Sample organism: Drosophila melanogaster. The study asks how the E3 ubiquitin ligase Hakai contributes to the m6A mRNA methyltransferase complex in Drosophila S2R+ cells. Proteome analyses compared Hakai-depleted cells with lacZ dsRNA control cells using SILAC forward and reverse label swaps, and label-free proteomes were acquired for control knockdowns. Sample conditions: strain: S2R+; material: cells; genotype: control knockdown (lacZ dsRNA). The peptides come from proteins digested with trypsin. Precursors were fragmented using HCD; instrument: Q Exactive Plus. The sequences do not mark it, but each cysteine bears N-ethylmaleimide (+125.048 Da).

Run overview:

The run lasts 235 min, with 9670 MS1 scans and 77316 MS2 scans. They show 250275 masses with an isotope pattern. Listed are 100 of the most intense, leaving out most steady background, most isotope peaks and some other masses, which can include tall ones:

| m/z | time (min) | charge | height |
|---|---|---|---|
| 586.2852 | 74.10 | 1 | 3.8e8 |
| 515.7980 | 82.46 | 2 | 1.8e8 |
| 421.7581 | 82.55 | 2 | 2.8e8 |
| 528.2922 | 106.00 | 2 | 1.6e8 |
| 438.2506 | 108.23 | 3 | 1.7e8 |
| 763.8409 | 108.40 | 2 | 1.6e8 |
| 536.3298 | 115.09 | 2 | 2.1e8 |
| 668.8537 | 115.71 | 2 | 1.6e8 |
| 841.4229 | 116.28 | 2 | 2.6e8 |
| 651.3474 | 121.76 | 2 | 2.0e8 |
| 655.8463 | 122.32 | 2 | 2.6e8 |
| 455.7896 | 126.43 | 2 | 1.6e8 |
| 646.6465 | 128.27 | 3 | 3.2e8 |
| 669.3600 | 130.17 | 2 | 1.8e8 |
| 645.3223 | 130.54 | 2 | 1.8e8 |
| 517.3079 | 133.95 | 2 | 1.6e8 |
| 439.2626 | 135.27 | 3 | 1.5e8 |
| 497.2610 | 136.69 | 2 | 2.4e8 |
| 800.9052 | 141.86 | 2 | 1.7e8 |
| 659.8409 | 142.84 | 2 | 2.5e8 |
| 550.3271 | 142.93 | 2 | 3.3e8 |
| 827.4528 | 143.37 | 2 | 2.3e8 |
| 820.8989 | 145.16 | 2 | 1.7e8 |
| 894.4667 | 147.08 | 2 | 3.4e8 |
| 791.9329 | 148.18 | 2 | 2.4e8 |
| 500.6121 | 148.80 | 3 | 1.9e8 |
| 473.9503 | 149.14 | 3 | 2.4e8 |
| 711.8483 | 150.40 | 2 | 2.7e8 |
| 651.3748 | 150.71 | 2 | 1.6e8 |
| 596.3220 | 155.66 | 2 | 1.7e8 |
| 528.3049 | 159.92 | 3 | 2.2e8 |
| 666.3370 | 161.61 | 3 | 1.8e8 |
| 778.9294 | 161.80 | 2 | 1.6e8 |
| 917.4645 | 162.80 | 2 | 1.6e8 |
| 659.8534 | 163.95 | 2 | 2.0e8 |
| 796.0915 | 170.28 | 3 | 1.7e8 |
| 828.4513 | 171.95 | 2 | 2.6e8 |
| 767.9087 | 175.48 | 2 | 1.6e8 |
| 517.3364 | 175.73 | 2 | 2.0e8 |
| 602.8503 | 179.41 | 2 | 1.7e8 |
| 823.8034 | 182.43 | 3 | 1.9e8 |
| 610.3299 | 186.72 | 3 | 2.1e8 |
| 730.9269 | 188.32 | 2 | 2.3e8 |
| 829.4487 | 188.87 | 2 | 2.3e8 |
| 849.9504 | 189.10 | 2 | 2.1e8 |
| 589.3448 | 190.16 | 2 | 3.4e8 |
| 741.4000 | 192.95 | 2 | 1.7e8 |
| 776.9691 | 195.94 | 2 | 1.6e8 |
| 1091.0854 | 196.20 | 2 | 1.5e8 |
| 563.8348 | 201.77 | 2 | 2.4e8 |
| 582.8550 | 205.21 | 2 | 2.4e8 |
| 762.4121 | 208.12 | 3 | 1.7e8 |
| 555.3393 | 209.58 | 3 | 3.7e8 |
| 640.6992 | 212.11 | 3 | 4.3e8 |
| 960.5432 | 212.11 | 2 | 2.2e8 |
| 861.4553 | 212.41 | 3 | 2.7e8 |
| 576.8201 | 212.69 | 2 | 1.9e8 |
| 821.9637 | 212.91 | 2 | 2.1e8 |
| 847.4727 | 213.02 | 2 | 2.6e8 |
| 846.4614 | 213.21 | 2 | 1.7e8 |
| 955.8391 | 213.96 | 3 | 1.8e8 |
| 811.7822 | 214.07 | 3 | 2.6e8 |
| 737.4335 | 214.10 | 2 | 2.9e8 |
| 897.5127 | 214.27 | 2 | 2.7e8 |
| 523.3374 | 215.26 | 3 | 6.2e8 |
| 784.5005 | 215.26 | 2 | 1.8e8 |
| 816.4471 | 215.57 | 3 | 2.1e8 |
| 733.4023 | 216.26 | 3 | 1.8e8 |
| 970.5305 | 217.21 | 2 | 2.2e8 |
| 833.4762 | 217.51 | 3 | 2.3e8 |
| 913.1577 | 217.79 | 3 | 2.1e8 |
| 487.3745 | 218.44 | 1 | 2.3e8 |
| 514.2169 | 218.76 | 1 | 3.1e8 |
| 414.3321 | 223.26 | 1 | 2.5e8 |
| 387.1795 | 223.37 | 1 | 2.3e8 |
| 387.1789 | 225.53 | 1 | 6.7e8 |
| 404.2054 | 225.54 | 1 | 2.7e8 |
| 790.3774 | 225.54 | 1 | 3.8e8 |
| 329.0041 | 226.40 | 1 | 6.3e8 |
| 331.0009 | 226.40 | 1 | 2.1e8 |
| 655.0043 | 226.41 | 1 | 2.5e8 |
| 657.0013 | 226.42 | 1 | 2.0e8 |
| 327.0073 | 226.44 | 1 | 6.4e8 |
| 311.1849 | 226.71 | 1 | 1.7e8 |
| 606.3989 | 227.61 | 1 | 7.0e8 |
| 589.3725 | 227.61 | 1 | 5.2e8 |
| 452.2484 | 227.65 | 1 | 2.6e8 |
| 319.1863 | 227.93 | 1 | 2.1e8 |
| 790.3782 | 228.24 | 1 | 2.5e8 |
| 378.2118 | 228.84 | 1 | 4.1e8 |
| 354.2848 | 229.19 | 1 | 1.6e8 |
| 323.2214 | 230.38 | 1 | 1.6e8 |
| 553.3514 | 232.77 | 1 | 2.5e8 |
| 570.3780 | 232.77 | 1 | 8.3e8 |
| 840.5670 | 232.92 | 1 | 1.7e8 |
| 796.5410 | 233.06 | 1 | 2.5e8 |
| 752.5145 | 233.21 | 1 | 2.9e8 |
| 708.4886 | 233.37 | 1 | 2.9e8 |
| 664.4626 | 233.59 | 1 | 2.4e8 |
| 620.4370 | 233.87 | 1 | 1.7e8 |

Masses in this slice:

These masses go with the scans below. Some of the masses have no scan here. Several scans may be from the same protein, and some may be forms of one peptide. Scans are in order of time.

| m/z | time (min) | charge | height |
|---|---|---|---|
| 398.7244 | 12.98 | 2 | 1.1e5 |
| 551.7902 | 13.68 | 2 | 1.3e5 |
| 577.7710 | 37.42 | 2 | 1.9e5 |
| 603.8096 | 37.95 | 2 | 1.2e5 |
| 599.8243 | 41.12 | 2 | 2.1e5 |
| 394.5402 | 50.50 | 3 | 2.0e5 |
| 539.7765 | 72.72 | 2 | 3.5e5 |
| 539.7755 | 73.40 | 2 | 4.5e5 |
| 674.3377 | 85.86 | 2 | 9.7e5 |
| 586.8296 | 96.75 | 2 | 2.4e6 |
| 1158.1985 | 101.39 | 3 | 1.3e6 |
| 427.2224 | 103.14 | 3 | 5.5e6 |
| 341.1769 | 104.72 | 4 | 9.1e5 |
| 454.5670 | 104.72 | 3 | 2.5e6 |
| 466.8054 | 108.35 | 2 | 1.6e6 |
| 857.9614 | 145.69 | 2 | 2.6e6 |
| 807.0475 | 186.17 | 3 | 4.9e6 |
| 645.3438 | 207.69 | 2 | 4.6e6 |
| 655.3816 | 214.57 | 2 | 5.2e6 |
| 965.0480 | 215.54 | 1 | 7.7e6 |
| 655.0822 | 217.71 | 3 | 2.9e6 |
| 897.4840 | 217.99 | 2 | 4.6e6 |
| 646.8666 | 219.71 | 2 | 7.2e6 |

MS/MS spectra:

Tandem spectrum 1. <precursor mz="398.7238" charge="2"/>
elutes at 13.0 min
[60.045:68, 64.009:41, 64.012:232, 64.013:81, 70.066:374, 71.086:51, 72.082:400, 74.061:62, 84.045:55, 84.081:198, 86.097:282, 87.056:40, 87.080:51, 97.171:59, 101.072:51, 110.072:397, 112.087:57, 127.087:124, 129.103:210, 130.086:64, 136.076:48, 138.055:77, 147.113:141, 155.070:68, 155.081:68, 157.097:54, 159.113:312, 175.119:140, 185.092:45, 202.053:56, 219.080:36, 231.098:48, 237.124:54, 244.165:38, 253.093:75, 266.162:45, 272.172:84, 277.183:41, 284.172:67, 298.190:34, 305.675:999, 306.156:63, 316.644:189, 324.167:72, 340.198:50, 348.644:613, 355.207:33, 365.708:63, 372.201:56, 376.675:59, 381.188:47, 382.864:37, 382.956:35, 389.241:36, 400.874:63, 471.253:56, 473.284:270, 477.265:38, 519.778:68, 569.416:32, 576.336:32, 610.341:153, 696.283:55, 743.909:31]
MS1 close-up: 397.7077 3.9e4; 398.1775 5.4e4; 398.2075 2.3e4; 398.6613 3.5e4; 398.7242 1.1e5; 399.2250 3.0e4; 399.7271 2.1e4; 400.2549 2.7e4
Leading candidate: SVHGQLR
Probability: 0.99
Source protein: Smrter, isoform G (Smr, M9PGZ8)
Explained peaks: 60.045 -> a1, 72.082 -> Imm-V, 84.045 -> Imm-Q-NH3, 86.097 -> Imm-L/I, 101.072 -> Imm-Q, 110.072 -> Imm-H, 112.087 -> Imm-R-NH3, 159.113 -> a2, 175.119 -> y1, 305.675 -> y5^2+, 306.156 -> b3-H2O, 324.167 -> b3, 355.207 -> y6^2+, 381.188 -> b4, 473.284 -> y4, 610.341 -> y5

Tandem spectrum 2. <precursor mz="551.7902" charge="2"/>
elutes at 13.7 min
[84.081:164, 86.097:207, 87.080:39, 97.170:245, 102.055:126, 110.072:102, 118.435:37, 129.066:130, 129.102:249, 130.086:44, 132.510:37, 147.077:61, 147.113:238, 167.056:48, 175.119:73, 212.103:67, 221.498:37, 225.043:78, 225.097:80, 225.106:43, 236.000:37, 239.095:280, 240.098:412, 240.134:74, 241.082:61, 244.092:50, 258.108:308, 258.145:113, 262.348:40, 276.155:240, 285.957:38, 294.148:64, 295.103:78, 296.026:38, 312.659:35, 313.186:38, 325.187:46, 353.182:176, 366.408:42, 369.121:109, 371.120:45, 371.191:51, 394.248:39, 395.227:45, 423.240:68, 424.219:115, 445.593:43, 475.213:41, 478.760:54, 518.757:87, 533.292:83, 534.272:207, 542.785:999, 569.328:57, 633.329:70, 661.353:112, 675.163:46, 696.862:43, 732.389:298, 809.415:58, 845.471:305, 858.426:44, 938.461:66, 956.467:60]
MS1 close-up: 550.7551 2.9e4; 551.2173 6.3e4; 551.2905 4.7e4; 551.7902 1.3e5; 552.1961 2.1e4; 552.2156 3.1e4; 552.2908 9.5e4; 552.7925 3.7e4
Leading candidate: EQLAQKEEK
Probability: 0.99
Source protein: Palmitoyltransferase (Dmel\CG5196, Q9VG80)
Explained peaks: 84.081 -> Imm-K-NH3, 86.097 -> Imm-L/I, 102.055 -> a1, 129.102 -> y1-H2O, 130.086 -> y1-NH3, 147.113 -> y1, 240.098 -> b2-H2O, 241.082 -> b2-NH3, 258.108 -> b2, 258.145 -> y2-H2O, 276.155 -> y2, 313.186 -> int. QLA, 353.182 -> b3-H2O, 371.191 -> b3, 423.240 -> y7^2+, 424.219 -> b4-H2O, 478.760 -> y8-NH3^2+, 533.292 -> y4, 542.785 -> parent-H2O^2+, 661.353 -> y5, 732.389 -> y6, 809.415 -> b7-H2O, 845.471 -> y7, 938.461 -> b8-H2O, 956.467 -> b8

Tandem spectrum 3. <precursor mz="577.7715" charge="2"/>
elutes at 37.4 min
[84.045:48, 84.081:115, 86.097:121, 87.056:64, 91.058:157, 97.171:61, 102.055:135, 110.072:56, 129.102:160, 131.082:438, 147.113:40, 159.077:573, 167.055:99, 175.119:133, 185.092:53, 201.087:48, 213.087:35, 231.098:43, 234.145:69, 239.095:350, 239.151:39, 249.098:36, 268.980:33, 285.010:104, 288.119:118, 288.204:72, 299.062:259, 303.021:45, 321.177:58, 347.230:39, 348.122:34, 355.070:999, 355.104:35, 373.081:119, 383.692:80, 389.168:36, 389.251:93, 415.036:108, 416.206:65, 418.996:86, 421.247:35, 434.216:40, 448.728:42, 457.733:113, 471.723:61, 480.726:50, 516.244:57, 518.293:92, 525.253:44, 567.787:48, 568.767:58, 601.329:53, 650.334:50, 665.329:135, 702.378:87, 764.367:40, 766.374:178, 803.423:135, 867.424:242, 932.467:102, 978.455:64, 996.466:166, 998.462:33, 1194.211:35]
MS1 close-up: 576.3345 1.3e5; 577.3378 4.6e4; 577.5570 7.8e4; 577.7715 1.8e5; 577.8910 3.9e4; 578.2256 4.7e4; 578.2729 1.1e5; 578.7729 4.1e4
Leading candidate: SAETTM(+15.99)ETLR
Probability: 0.99
Source protein: Smrter, isoform G (Smr, M9PGZ8)
Explained peaks: 84.045 -> Imm-E-H2O, 86.097 -> Imm-L/I, 102.055 -> Imm-E, 131.082 -> a2, 159.077 -> b2, 175.119 -> y1, 288.119 -> b3, 288.204 -> y2, 383.692 -> y6^2+, 389.168 -> b4, 389.251 -> y3, 434.216 -> y7^2+, 518.293 -> y4, 525.253 -> y9-H2O^2+, 568.767 -> parent-H2O^2+, 601.329 -> y5-CH4SO, 665.329 -> y5, 702.378 -> y6-CH4SO, 766.374 -> y6, 803.423 -> y7-CH4SO, 867.424 -> y7, 932.467 -> y8-CH4SO, 978.455 -> y8-H2O, 996.466 -> y8

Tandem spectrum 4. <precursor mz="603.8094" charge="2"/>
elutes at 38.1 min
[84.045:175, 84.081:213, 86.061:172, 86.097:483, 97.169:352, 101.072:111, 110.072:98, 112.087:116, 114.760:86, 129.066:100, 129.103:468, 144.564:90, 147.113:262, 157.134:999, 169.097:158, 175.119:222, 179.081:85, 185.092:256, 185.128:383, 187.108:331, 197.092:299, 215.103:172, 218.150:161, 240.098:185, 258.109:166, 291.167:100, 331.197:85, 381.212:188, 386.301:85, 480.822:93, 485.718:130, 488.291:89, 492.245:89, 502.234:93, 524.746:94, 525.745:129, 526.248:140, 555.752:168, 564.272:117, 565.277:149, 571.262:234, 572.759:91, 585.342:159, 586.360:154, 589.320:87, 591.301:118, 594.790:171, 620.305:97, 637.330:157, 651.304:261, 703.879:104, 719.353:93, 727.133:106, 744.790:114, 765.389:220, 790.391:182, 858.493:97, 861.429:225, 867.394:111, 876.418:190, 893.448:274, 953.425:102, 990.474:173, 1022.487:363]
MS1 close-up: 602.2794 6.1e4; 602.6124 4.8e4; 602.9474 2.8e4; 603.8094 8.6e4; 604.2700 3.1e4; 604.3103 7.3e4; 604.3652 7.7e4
Leading candidate: ALEQQQQYAK
Probability: 0.99
Source protein: Smrter, isoform G (Smr, M9PGZ8)
Explained peaks: 84.045 -> Imm-E-H2O, 84.081 -> Imm-K-NH3, 86.097 -> Imm-L/I, 101.072 -> Imm-Q, 129.103 -> y1-H2O, 147.113 -> y1, 157.134 -> a2, 185.128 -> b2, 218.150 -> y2, 381.212 -> y3, 492.245 -> y4-NH3, 620.305 -> y5-NH3, 637.330 -> y5, 765.389 -> y6, 876.418 -> y7-NH3, 893.448 -> y7, 1022.487 -> y8
Likely also present: YGHNVPSPSSQSSSSQR/3 at m/z 602.28, with 175.119 -> y1, 564.272 -> y5, 571.262 -> b5, 651.304 -> y6, 953.425 -> y9

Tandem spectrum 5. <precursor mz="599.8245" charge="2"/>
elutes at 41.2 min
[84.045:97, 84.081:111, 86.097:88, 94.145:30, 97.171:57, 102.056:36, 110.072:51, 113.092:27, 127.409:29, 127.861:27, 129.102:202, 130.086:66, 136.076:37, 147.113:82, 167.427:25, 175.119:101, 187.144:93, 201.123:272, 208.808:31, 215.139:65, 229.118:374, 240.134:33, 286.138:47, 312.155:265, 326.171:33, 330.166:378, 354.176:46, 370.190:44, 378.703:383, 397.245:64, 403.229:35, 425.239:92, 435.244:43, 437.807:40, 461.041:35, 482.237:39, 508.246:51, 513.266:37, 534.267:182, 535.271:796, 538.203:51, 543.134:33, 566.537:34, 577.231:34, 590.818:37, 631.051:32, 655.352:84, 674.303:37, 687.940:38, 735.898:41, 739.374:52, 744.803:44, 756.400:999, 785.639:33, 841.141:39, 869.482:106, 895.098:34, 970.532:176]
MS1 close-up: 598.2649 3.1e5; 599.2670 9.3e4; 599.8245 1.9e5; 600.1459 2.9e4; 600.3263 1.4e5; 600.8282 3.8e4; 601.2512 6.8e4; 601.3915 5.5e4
Leading candidate: VETLPQQQQK
Probability: 0.99
Source protein: Smrter, isoform G (Smr, M9PGZ8)
Explained peaks: 84.045 -> Imm-E-H2O, 84.081 -> Imm-K-NH3, 86.097 -> Imm-L/I, 102.056 -> Imm-E, 129.102 -> y1-H2O, 130.086 -> y1-NH3, 147.113 -> y1, 187.144 -> int. TL-CO, 201.123 -> a2, 215.139 -> int. TL, 229.118 -> b2, 312.155 -> b3-H2O, 330.166 -> b3, 354.176 -> int. PQQ, 370.190 -> y6-NH3^2+, 378.703 -> y6^2+, 403.229 -> y3, 425.239 -> b4-H2O, 435.244 -> y7^2+, 482.237 -> int. PQQQ, 590.818 -> parent-H2O^2+, 739.374 -> y6-NH3, 756.400 -> y6, 869.482 -> y7, 970.532 -> y8

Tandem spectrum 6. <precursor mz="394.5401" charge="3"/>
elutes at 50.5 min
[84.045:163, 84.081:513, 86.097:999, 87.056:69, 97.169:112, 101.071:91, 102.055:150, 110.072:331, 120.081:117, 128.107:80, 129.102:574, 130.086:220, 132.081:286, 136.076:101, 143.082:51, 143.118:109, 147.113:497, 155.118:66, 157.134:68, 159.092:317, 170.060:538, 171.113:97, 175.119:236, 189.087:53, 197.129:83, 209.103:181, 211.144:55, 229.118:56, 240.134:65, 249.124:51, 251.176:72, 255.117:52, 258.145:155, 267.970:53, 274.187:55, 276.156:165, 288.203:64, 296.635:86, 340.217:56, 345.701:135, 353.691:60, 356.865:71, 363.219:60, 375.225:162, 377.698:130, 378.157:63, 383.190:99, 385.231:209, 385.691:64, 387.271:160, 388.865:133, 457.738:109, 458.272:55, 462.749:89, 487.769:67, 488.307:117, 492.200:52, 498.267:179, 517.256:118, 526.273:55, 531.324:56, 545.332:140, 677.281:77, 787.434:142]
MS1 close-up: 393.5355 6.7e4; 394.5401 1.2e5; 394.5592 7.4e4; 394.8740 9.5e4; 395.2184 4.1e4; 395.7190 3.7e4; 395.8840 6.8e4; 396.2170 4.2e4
Leading candidate: WAHNQGLVEK
Probability: 0.99
Source protein: Smrter, isoform G (Smr, M9PGZ8)
Explained peaks: 84.045 -> Imm-E-H2O, 84.081 -> Imm-K-NH3, 86.097 -> Imm-L/I, 87.056 -> Imm-N, 101.071 -> Imm-Q, 102.055 -> Imm-E, 110.072 -> Imm-H, 129.102 -> y1-H2O, 130.086 -> y1-NH3, 143.118 -> int. GL-CO, 147.113 -> y1, 159.092 -> Imm-W, 171.113 -> int. GL, 189.087 -> b3-H2O^2+, 209.103 -> int. AH, 229.118 -> int. VE, 255.117 -> b4^2+, 258.145 -> y2-H2O, 276.156 -> y2, 375.225 -> y3, 388.865 -> parent-NH3^3+, 462.749 -> y8^2+, 488.307 -> y4, 492.200 -> b4-NH3, 498.267 -> y9^2+, 545.332 -> y5, 677.281 -> b6-NH3, 787.434 -> y7

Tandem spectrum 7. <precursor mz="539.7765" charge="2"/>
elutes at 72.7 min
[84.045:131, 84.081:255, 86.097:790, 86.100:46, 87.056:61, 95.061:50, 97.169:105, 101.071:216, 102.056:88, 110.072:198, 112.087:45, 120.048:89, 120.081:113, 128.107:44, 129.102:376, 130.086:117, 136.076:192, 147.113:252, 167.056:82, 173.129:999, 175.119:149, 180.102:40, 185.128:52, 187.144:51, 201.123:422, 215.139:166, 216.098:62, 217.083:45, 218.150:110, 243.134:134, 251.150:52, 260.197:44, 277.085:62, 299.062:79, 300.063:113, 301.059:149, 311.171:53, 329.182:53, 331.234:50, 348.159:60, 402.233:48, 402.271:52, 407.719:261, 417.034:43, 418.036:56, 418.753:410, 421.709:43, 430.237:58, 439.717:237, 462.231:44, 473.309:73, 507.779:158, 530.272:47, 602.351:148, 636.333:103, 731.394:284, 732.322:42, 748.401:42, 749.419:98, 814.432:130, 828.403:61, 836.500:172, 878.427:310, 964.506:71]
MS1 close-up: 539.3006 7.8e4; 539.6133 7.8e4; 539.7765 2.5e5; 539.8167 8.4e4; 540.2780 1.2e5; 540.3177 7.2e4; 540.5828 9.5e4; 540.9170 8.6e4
Leading candidate: SLM(+15.99)EEAALAK
Probability: 0.99
Source protein: Smrter, isoform G (Smr, M9PGZ8)
Explained peaks: 84.045 -> Imm-E-H2O, 84.081 -> Imm-K-NH3, 86.097 -> Imm-L/I, 102.056 -> Imm-E, 129.102 -> y1-H2O, 130.086 -> y1-NH3, 147.113 -> y1, 173.129 -> a2, 185.128 -> int. AL, 201.123 -> b2, 218.150 -> y2, 277.085 -> int. M(+15.99)E, 331.234 -> y3, 348.159 -> b3, 402.271 -> y4, 407.719 -> y8-CH4SO^2+, 439.717 -> y8^2+, 473.309 -> y5, 507.779 -> parent-CH4SO^2+, 602.351 -> y6, 731.394 -> y7, 814.432 -> y8-CH4SO, 878.427 -> y8

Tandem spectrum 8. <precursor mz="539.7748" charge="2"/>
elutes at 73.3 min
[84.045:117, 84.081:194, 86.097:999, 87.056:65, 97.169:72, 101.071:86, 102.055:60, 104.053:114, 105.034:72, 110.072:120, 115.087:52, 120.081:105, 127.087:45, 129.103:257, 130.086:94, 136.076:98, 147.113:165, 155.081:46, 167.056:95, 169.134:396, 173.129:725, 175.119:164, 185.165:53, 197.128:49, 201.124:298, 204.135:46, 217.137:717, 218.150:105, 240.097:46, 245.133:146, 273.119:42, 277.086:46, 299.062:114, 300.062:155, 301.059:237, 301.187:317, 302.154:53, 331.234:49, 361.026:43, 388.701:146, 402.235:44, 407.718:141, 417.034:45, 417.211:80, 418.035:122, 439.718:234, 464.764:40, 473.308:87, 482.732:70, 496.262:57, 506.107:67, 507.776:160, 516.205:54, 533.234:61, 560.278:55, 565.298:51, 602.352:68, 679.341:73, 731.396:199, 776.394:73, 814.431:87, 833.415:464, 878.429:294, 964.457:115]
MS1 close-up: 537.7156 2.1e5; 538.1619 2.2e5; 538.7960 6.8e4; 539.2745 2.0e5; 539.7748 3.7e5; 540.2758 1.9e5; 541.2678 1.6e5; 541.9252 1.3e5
The same precursor as scan 7. Recurring here: scan 7's y1, y2, y3, y5, y6, y7, y8 and y8^2+.
Leading candidate: SLM(+15.99)EEAALAK
Probability: 0.98
Source protein: Smrter, isoform G (Smr, M9PGZ8)
Explained peaks: 84.045 -> Imm-E-H2O, 84.081 -> Imm-K-NH3, 86.097 -> Imm-L/I, 102.055 -> Imm-E, 104.053 -> Imm-M, 129.103 -> y1-H2O, 130.086 -> y1-NH3, 147.113 -> y1, 173.129 -> a2, 201.124 -> b2, 218.150 -> y2, 331.234 -> y3, 407.718 -> y8-CH4SO^2+, 439.718 -> y8^2+, 473.308 -> y5, 496.262 -> y9^2+, 507.776 -> parent-CH4SO^2+, 602.352 -> y6, 731.396 -> y7, 814.431 -> y8-CH4SO, 878.429 -> y8

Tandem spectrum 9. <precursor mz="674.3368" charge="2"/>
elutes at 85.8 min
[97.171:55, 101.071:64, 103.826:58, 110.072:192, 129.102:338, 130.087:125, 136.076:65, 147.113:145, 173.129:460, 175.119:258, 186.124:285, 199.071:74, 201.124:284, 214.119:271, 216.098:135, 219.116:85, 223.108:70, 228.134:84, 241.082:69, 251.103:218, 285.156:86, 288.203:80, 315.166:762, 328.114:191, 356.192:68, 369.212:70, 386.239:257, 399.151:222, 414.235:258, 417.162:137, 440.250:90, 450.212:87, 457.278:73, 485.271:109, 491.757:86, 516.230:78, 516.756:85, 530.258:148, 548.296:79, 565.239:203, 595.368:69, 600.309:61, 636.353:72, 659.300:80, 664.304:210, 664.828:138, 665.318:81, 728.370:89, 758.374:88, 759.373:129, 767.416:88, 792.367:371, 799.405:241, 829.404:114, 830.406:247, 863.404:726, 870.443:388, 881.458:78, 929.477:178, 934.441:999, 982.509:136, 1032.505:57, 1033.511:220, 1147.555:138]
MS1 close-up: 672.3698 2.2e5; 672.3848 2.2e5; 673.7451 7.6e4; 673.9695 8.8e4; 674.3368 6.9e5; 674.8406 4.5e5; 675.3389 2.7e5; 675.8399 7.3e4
Leading candidate: SLNVAAQVDM(+15.99)QR
Probability: 0.99
Source protein: Smrter, isoform G (Smr, M9PGZ8)
Explained peaks: 101.071 -> Imm-Q, 173.129 -> a2, 175.119 -> y1, 186.124 -> int. NV-CO, 201.124 -> b2, 214.119 -> int. NV, 228.134 -> int. LN, 285.156 -> int. NVA, 315.166 -> b3, 356.192 -> int. NVAA, 386.239 -> a4, 414.235 -> b4, 450.212 -> y3, 457.278 -> a5, 485.271 -> b5, 565.239 -> y4, 600.309 -> y5-CH4SO, 664.304 -> y5, 728.370 -> y6-CH4SO, 792.367 -> y6, 799.405 -> y7-CH4SO, 863.404 -> y7, 870.443 -> y8-CH4SO, 934.441 -> y8, 1033.511 -> y9, 1147.555 -> y10

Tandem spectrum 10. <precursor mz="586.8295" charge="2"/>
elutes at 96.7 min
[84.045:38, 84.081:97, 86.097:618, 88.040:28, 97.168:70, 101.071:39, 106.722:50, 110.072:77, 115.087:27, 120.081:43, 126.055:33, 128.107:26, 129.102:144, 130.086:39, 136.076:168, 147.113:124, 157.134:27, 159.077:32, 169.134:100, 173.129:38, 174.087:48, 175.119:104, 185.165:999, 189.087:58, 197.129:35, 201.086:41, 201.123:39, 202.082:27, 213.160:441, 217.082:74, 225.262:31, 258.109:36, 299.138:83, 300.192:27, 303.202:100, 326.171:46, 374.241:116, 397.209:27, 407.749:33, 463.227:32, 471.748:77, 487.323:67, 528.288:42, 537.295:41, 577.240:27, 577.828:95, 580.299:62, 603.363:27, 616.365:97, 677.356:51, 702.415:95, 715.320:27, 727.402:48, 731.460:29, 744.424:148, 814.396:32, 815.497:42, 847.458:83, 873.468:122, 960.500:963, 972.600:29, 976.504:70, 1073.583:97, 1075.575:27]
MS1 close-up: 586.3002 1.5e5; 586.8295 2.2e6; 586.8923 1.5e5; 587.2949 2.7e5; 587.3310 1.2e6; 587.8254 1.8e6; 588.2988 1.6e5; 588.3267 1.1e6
Leading candidate: VLSEQELAGVK
Probability: 0.99
Source protein: Palmitoyltransferase (Dmel\CG5196, Q9VG80)
Explained peaks: 84.045 -> Imm-E-H2O, 84.081 -> Imm-K-NH3, 86.097 -> Imm-L/I, 101.071 -> Imm-Q, 129.102 -> y1-H2O, 130.086 -> y1-NH3, 147.113 -> y1, 173.129 -> int. LS-CO, 185.165 -> a2, 189.087 -> int. SE-CO, 201.123 -> int. LS, 213.160 -> b2, 217.082 -> int. SE, 258.109 -> int. EQ, 300.192 -> b3, 303.202 -> y3, 374.241 -> y4, 471.748 -> y9-H2O^2+, 487.323 -> y5, 528.288 -> y10-H2O^2+, 537.295 -> y10^2+, 577.828 -> parent-H2O^2+, 616.365 -> y6, 727.402 -> y7-NH3, 744.424 -> y7, 873.468 -> y8, 960.500 -> y9, 1073.583 -> y10

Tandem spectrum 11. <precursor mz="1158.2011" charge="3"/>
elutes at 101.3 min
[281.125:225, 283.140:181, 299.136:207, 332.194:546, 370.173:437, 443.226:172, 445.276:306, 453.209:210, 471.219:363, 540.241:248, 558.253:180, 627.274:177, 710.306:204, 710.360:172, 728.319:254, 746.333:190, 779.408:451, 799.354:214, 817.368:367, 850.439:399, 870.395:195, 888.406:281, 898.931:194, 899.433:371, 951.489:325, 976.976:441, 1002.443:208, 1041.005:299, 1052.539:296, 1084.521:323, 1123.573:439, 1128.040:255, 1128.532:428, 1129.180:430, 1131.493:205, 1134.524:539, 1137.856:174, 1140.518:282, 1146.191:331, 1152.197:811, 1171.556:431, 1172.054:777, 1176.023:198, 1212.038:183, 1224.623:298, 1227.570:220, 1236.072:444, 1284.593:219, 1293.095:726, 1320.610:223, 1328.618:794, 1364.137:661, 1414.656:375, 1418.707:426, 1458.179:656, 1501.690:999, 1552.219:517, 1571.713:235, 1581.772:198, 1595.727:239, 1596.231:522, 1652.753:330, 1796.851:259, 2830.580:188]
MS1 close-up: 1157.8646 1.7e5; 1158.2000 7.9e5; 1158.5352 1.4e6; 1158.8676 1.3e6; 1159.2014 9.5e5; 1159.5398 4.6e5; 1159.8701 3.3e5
Leading candidate: APNSTSSTAANESSSGAGVNTYGHTATTAGNYLGQK
Probability: 0.99
Source protein: Smrter, isoform G (Smr, M9PGZ8)
Explained peaks: 281.125 -> int. PNS-H2O, 283.140 -> b3, 299.136 -> int. PNS, 332.194 -> y3, 370.173 -> b4, 443.226 -> a5, 445.276 -> y4, 453.209 -> b5-H2O, 471.219 -> b5, 540.241 -> b6-H2O, 558.253 -> b6, 627.274 -> b7-H2O, 728.319 -> b8-H2O, 746.333 -> b8, 779.408 -> y7, 799.354 -> b9-H2O, 817.368 -> b9, 850.439 -> y8, 870.395 -> b10-H2O, 888.406 -> b10, 898.931 -> y17^2+, 899.433 -> y17^2+ iso1, 951.489 -> y9, 976.976 -> y19^2+, 1002.443 -> b11, 1041.005 -> y21^2+, 1052.539 -> y10, 1084.521 -> y22^2+, 1123.573 -> y11, 1128.040 -> y23^2+, 1128.532 -> y23^2+ iso1, 1131.493 -> b12, 1134.524 -> y35^3+, 1152.197 -> parent-H2O^3+, 1171.556 -> y24^2+, 1172.054 -> y24^2+ iso1, 1224.623 -> y12, 1227.570 -> y25-NH3^2+, 1236.072 -> y25^2+, 1284.593 -> y26-NH3^2+, 1293.095 -> y26^2+, 1328.618 -> y27^2+, 1364.137 -> y28^2+, 1414.656 -> y29^2+, 1418.707 -> y14, 1458.179 -> y30^2+, 1501.690 -> y31^2+, 1552.219 -> y32^2+, 1581.772 -> y15, 1595.727 -> y33^2+, 1596.231 -> y33^2+ iso1, 1652.753 -> y34^2+, 1796.851 -> y17

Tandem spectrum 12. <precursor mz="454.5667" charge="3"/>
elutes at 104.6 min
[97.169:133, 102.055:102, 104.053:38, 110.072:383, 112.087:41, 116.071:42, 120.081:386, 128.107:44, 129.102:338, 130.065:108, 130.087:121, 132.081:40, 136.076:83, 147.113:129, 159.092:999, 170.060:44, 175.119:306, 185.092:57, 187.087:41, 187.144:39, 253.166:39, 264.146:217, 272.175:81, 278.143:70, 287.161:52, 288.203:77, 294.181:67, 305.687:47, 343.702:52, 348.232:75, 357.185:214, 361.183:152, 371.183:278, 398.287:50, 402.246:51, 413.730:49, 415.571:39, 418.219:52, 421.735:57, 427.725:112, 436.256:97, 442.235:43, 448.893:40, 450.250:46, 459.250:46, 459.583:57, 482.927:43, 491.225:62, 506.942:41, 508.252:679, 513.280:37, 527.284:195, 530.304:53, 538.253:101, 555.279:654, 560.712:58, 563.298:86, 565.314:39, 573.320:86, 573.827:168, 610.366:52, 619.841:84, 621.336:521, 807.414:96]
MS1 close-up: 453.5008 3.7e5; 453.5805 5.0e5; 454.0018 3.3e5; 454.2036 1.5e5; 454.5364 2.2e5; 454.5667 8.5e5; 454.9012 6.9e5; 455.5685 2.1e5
Leading candidate: FRNHWLFGER
Probability: 0.99
Source protein: Palmitoyltransferase (Dmel\CG5196, Q9VG80)
Explained peaks: 102.055 -> Imm-E, 110.072 -> Imm-H, 112.087 -> Imm-R-NH3, 120.081 -> Imm-F, 159.092 -> Imm-W, 175.119 -> y1, 278.143 -> b4^2+, 361.183 -> y3, 371.183 -> b5^2+, 418.219 -> b3, 427.725 -> b6^2+, 448.893 -> parent-NH3^3+, 491.225 -> y4-NH3, 508.252 -> y4, 527.284 -> a4, 538.253 -> b4-NH3, 555.279 -> b4, 621.336 -> y5, 807.414 -> y6

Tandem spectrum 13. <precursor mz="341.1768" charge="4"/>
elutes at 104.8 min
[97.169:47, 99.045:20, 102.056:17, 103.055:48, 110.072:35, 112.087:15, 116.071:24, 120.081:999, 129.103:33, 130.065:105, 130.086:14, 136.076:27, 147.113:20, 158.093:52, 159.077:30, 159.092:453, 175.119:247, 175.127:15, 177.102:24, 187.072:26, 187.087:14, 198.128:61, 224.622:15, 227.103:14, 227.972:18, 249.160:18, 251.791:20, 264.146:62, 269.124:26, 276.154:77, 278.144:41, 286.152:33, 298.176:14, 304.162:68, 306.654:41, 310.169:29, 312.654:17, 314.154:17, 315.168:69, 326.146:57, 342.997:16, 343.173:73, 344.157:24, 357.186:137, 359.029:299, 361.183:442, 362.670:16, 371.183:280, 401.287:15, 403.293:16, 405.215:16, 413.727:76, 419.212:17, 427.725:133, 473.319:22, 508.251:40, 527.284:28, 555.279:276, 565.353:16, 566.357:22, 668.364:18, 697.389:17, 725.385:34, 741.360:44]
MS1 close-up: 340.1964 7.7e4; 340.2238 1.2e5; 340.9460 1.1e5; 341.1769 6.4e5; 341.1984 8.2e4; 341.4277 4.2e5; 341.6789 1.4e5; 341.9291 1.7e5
Same neutral mass as scan 12, at another charge and at about the same time. The peaks in common include scan 12's b4, b4^2+, b5^2+, b6^2+, y1, y3 and y4.
Leading candidate: FRNHWLFGER
Probability: 0.99
Source protein: Palmitoyltransferase (Dmel\CG5196, Q9VG80)
Explained peaks: 102.056 -> Imm-E, 110.072 -> Imm-H, 112.087 -> Imm-R-NH3, 120.081 -> Imm-F, 158.093 -> y1-NH3, 159.077 -> int. GE-CO, 159.092 -> Imm-W, 175.119 -> y1, 187.072 -> int. GE, 278.144 -> b4^2+, 286.152 -> y2-H2O, 304.162 -> y2, 343.173 -> y3-H2O, 344.157 -> y3-NH3, 361.183 -> y3, 362.670 -> b5-NH3^2+, 371.183 -> b5^2+, 419.212 -> b6-NH3^2+, 427.725 -> b6^2+, 508.251 -> y4, 527.284 -> a4, 555.279 -> b4, 741.360 -> b5

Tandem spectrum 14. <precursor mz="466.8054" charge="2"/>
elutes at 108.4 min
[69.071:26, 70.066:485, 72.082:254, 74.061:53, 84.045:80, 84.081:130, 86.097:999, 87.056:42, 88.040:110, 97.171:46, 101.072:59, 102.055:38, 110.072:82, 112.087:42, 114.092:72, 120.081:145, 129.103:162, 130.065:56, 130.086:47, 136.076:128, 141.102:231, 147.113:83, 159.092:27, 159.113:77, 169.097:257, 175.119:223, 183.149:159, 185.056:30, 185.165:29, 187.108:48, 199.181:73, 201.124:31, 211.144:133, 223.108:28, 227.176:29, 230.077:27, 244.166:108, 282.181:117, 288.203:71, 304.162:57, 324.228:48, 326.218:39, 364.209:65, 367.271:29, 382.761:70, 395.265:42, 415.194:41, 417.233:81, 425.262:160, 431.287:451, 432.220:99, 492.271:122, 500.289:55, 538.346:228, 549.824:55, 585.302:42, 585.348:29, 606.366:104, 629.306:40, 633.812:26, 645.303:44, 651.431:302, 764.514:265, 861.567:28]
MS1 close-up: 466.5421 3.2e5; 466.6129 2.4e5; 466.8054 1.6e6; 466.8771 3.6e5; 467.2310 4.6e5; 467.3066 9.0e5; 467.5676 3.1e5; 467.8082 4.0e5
Leading candidate: APLLLHIR
Probability: 0.99
Source protein: Smrter, isoform G (Smr, M9PGZ8)
Explained peaks: 70.066 -> Imm-P, 86.097 -> Imm-L/I, 110.072 -> Imm-H, 112.087 -> Imm-R-NH3, 141.102 -> a2, 169.097 -> b2, 175.119 -> y1, 183.149 -> int. PL-CO, 199.181 -> int. LL-CO, 211.144 -> int. PL, 227.176 -> int. LL, 282.181 -> b3, 288.203 -> y2, 324.228 -> int. PLL, 326.218 -> y5^2+, 367.271 -> a4, 382.761 -> y6^2+, 395.265 -> b4, 425.262 -> y3, 431.287 -> y7^2+, 538.346 -> y4, 651.431 -> y5, 764.514 -> y6, 861.567 -> y7

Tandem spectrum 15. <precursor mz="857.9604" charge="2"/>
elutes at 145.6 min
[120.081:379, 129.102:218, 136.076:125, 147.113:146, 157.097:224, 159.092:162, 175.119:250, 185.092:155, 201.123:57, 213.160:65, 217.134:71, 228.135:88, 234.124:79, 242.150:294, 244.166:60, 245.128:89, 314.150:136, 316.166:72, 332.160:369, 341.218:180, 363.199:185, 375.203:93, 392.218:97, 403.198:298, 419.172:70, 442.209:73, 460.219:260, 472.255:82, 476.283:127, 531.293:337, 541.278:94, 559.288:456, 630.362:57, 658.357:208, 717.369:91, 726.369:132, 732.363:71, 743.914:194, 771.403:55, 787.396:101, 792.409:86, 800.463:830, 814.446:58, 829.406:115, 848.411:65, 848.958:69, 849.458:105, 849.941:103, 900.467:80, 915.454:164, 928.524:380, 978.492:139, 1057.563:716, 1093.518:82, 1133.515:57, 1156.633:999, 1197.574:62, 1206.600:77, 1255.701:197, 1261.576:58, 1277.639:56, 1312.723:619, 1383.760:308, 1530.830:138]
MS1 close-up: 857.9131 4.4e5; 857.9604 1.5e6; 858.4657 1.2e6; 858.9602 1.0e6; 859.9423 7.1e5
Leading candidate: SPFAGVVEQPQVLSTR
Probability: 0.99
Source protein: Smrter, isoform G (Smr, M9PGZ8)
Explained peaks: 120.081 -> Imm-F, 157.097 -> a2, 175.119 -> y1, 185.092 -> b2, 201.123 -> int. LS, 213.160 -> int. VL, 217.134 -> int. PF-CO, 228.135 -> int. QV, 245.128 -> int. PF, 314.150 -> b3-H2O, 316.166 -> int. PFA, 332.160 -> b3, 341.218 -> int. QVL, 363.199 -> y3, 375.203 -> a4, 403.198 -> b4, 442.209 -> b5-H2O, 460.219 -> b5, 472.255 -> int. PFAGV, 476.283 -> y4, 531.293 -> a6, 541.278 -> b6-H2O, 559.288 -> b6, 630.362 -> a7, 658.357 -> b7, 787.396 -> b8, 800.463 -> y7, 814.446 -> y15^2+, 848.958 -> parent-H2O^2+, 849.458 -> parent-H2O^2+ iso1, 915.454 -> b9, 928.524 -> y8, 1057.563 -> y9, 1156.633 -> y10, 1255.701 -> y11, 1312.723 -> y12, 1383.760 -> y13, 1530.830 -> y14

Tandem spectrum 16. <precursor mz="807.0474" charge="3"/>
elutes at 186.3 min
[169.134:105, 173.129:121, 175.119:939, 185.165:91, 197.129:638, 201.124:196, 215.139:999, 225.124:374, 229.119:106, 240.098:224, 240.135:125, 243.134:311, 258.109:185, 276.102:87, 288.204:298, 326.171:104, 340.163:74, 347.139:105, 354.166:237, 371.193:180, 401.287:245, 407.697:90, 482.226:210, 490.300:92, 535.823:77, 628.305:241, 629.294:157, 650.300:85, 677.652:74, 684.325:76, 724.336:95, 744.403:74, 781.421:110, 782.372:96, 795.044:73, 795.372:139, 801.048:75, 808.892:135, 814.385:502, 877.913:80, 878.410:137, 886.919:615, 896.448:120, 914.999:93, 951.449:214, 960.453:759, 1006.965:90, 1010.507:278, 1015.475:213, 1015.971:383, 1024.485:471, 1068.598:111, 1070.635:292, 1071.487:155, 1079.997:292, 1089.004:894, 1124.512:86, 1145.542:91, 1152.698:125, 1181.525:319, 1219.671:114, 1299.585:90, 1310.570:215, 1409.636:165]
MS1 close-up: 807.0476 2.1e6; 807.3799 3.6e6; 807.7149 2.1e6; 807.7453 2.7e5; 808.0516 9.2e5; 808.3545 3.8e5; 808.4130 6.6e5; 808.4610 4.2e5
Leading candidate: RGDGIEWPVVEGCDQYTLTR
Probability: 0.99
Source protein: Palmitoyltransferase (Dmel\CG5196, Q9VG80)
Explained peaks: 175.119 -> y1, 407.697 -> b7^2+, 490.300 -> y4, 628.305 -> b6, 781.421 -> y6, 801.048 -> parent-H2O^3+, 814.385 -> b7, 896.448 -> y7, 1010.507 -> b9, 1124.512 -> y8, 1181.525 -> y9, 1310.570 -> y10, 1409.636 -> y11

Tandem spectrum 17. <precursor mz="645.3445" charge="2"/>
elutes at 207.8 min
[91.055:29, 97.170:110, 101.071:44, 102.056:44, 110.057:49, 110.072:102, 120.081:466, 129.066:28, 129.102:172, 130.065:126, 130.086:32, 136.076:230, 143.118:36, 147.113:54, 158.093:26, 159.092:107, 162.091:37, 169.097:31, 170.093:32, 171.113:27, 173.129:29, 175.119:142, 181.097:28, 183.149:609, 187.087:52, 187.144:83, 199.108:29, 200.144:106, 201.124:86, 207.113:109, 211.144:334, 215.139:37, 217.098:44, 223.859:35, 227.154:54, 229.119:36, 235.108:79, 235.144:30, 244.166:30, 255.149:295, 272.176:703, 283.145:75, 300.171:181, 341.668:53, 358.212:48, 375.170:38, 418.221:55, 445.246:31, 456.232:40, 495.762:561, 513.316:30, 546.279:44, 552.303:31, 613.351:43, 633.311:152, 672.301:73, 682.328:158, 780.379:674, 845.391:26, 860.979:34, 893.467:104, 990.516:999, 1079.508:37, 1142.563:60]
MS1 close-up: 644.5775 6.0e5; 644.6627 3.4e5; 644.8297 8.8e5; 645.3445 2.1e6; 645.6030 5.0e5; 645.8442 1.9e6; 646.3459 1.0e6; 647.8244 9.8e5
Leading candidate: WLPIFSQGWR
Probability: 0.99
Source protein: Palmitoyltransferase (Dmel\CG5196, Q9VG80)
Explained peaks: 101.071 -> Imm-Q, 120.081 -> Imm-F, 158.093 -> y1-NH3, 159.092 -> Imm-W, 175.119 -> y1, 183.149 -> int. LP-CO, 207.113 -> int. FS-CO, 211.144 -> int. LP, 217.098 -> int. FS-H2O, 235.108 -> int. FS, 272.176 -> a2, 300.171 -> b2, 358.212 -> int. PIF, 418.221 -> y3, 445.246 -> int. PIFS, 495.762 -> y8^2+, 546.279 -> y4, 552.303 -> y9^2+, 633.311 -> y5, 780.379 -> y6, 893.467 -> y7, 990.516 -> y8

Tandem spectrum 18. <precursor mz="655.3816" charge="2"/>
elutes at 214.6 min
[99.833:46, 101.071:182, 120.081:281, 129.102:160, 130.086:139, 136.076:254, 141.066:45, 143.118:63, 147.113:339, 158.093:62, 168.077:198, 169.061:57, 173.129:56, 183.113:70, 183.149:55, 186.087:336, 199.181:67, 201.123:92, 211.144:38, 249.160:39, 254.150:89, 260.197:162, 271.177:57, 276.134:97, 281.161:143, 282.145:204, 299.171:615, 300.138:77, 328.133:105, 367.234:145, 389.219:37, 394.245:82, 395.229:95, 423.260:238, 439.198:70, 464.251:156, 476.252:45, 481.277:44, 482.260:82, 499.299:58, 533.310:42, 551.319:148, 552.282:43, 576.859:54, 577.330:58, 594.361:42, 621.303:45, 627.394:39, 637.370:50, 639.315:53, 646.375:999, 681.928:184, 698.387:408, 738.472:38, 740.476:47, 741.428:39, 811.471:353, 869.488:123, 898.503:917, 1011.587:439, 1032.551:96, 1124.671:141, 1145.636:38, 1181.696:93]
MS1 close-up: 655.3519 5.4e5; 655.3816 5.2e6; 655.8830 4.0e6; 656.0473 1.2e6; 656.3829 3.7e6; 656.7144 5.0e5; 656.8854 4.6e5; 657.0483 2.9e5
Leading candidate: QGLLSLFQYLK
Probability: 0.99
Source protein: Protein TEX261 (CG3500, Q8T924)
Explained peaks: 101.071 -> a1, 120.081 -> Imm-F, 129.102 -> y1-H2O, 130.086 -> y1-NH3, 136.076 -> Imm-Y, 147.113 -> y1, 158.093 -> a2, 168.077 -> b2-H2O, 169.061 -> b2-NH3, 173.129 -> int. LS-CO, 183.113 -> int. LS-H2O, 186.087 -> b2, 201.123 -> int. LS, 260.197 -> y2, 271.177 -> a3, 276.134 -> int. FQ, 281.161 -> b3-H2O, 282.145 -> b3-NH3, 299.171 -> b3, 389.219 -> int. LFQ, 394.245 -> b4-H2O, 395.229 -> b4-NH3, 423.260 -> y3, 439.198 -> int. FQY, 476.252 -> int. SLFQ, 481.277 -> b5-H2O, 482.260 -> b5-NH3, 533.310 -> y4-H2O, 551.319 -> y4, 552.282 -> int. LFQY, 594.361 -> b6-H2O, 646.375 -> parent-H2O^2+, 698.387 -> y5, 741.428 -> b7-H2O, 811.471 -> y6, 869.488 -> b8-H2O, 898.503 -> y7, 1011.587 -> y8, 1032.551 -> b9-H2O, 1124.671 -> y9, 1145.636 -> b10-H2O, 1181.696 -> y10

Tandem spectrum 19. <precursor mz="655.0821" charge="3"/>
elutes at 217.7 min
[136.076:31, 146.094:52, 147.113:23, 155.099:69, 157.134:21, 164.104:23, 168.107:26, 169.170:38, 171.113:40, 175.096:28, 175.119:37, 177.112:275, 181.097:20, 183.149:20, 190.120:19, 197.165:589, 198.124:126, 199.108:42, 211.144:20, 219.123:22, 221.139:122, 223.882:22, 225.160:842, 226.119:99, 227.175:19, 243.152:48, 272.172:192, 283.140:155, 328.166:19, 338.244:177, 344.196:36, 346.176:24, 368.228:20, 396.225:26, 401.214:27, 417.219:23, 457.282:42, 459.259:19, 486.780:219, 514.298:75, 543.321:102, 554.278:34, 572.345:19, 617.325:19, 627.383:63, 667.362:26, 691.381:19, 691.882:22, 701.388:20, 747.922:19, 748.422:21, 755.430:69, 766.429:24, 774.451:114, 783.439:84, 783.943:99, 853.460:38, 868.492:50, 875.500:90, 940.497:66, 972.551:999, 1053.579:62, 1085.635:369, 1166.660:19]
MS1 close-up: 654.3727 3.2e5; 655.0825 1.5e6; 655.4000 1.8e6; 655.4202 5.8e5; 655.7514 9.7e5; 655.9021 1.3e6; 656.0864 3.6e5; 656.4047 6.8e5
Leading candidate: no reliable match

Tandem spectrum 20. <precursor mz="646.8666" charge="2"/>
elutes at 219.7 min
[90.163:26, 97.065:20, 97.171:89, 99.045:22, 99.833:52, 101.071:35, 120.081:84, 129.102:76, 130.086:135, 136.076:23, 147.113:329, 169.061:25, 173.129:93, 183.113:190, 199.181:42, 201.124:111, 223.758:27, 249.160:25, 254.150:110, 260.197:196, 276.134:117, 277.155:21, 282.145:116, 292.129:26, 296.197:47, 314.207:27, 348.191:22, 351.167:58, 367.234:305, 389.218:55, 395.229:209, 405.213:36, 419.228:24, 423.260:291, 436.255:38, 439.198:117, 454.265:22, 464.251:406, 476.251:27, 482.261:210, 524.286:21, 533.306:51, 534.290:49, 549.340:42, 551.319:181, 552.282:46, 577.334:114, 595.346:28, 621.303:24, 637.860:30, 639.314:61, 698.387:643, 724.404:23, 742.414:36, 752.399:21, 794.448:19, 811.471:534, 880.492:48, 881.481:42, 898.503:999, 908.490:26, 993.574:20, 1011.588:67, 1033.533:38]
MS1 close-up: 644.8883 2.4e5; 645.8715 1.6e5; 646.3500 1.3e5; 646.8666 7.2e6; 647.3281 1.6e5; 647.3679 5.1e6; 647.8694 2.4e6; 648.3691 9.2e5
Compared with scan 18, the neutral mass is about 17.03 Da lighter. The peaks in common include that scan's y1, y2, y3, y4, y5, y6, y7 and y8. Moved by the same mass: scan 18's b2 to 169.061, b3 to 282.145.
Leading candidate: (-17.03)-QGLLSLFQYLK
Probability: 0.99
Source protein: Protein TEX261 (CG3500, Q8T924)
Explained peaks: 101.071 -> Imm-Q, 120.081 -> Imm-F, 129.102 -> y1-H2O, 130.086 -> y1-NH3, 136.076 -> Imm-Y, 147.113 -> y1, 169.061 -> b2, 173.129 -> int. LS-CO, 183.113 -> int. LS-H2O, 201.124 -> int. LS, 249.160 -> int. YL-CO, 254.150 -> a3, 260.197 -> y2, 276.134 -> int. FQ, 277.155 -> int. YL, 282.145 -> b3, 292.129 -> int. QY, 296.197 -> int. LLS-H2O, 314.207 -> int. LLS, 348.191 -> int. SLF, 367.234 -> a4, 389.218 -> int. LFQ, 395.229 -> b4, 405.213 -> int. QYL, 423.260 -> y3, 439.198 -> int. FQY, 454.265 -> a5, 464.251 -> b5-H2O, 476.251 -> int. SLFQ, 482.261 -> b5, 533.306 -> y4-H2O, 534.290 -> y4-NH3, 551.319 -> y4, 552.282 -> int. LFQY, 577.334 -> b6-H2O, 595.346 -> b6, 637.860 -> parent-H2O^2+, 698.387 -> y5, 724.404 -> b7-H2O, 742.414 -> b7, 794.448 -> y6-NH3, 811.471 -> y6, 880.492 -> y7-H2O, 881.481 -> y7-NH3, 898.503 -> y7, 993.574 -> y8-H2O, 1011.588 -> y8, 1033.533 -> b9

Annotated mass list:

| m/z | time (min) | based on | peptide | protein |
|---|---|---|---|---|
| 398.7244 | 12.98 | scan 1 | SVHGQLR | Smr |
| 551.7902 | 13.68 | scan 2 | EQLAQKEEK | Palmitoyltransferase (Q9VG80) |
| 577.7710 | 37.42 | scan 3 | SAETTM(+15.99)ETLR | Smr |
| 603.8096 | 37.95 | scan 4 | ALEQQQQYAK | Smr |
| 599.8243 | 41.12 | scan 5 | VETLPQQQQK | Smr |
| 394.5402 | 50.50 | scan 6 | WAHNQGLVEK | Smr |
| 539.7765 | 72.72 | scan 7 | SLM(+15.99)EEAALAK | Smr |
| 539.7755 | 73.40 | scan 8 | SLM(+15.99)EEAALAK | Smr |
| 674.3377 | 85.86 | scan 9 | SLNVAAQVDM(+15.99)QR | Smr |
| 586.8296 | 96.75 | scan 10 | VLSEQELAGVK | Palmitoyltransferase (Q9VG80) |
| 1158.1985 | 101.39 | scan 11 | APNSTSSTAANESSSGAGVNTYGHTATTAGNYLGQK | Smr |
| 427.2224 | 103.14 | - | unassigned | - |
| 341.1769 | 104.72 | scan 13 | FRNHWLFGER | Palmitoyltransferase (Q9VG80) |
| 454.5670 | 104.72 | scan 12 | FRNHWLFGER | Palmitoyltransferase (Q9VG80) |
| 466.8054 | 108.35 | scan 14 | APLLLHIR | Smr |
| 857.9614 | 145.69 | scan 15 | SPFAGVVEQPQVLSTR | Smr |
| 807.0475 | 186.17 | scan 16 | RGDGIEWPVVEGCDQYTLTR | Palmitoyltransferase (Q9VG80) |
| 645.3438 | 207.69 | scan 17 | WLPIFSQGWR | Palmitoyltransferase (Q9VG80) |
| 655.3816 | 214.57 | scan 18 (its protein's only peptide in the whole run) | QGLLSLFQYLK | Protein TEX261 (Q8T924) (rests on one peptide) |
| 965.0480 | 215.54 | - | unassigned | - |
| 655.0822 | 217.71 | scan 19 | unassigned | - |
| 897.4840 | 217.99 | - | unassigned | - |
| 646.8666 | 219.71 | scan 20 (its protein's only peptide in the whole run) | (-17.03)-QGLLSLFQYLK | Protein TEX261 (Q8T924) (rests on one peptide) |

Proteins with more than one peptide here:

- Scans 1, 3, 4, 5, 6, 7, 8, 9, 11, 14 and 15: 10 peptides of Smrter, isoform G (Smr, M9PGZ8). These scans cover residues 176-185, 629-638, 750-759, 764-773, 864-871, 878-887, 1440-1475, 2571-2586, 2819-2830 and 3121-3127 of its 3607 residues.
- Scans 2, 10, 12, 13, 16 and 17: 5 peptides of Palmitoyltransferase (Dmel\CG5196, Q9VG80). These scans cover residues 265-293, 310-319 and 345-365 of its 427 residues.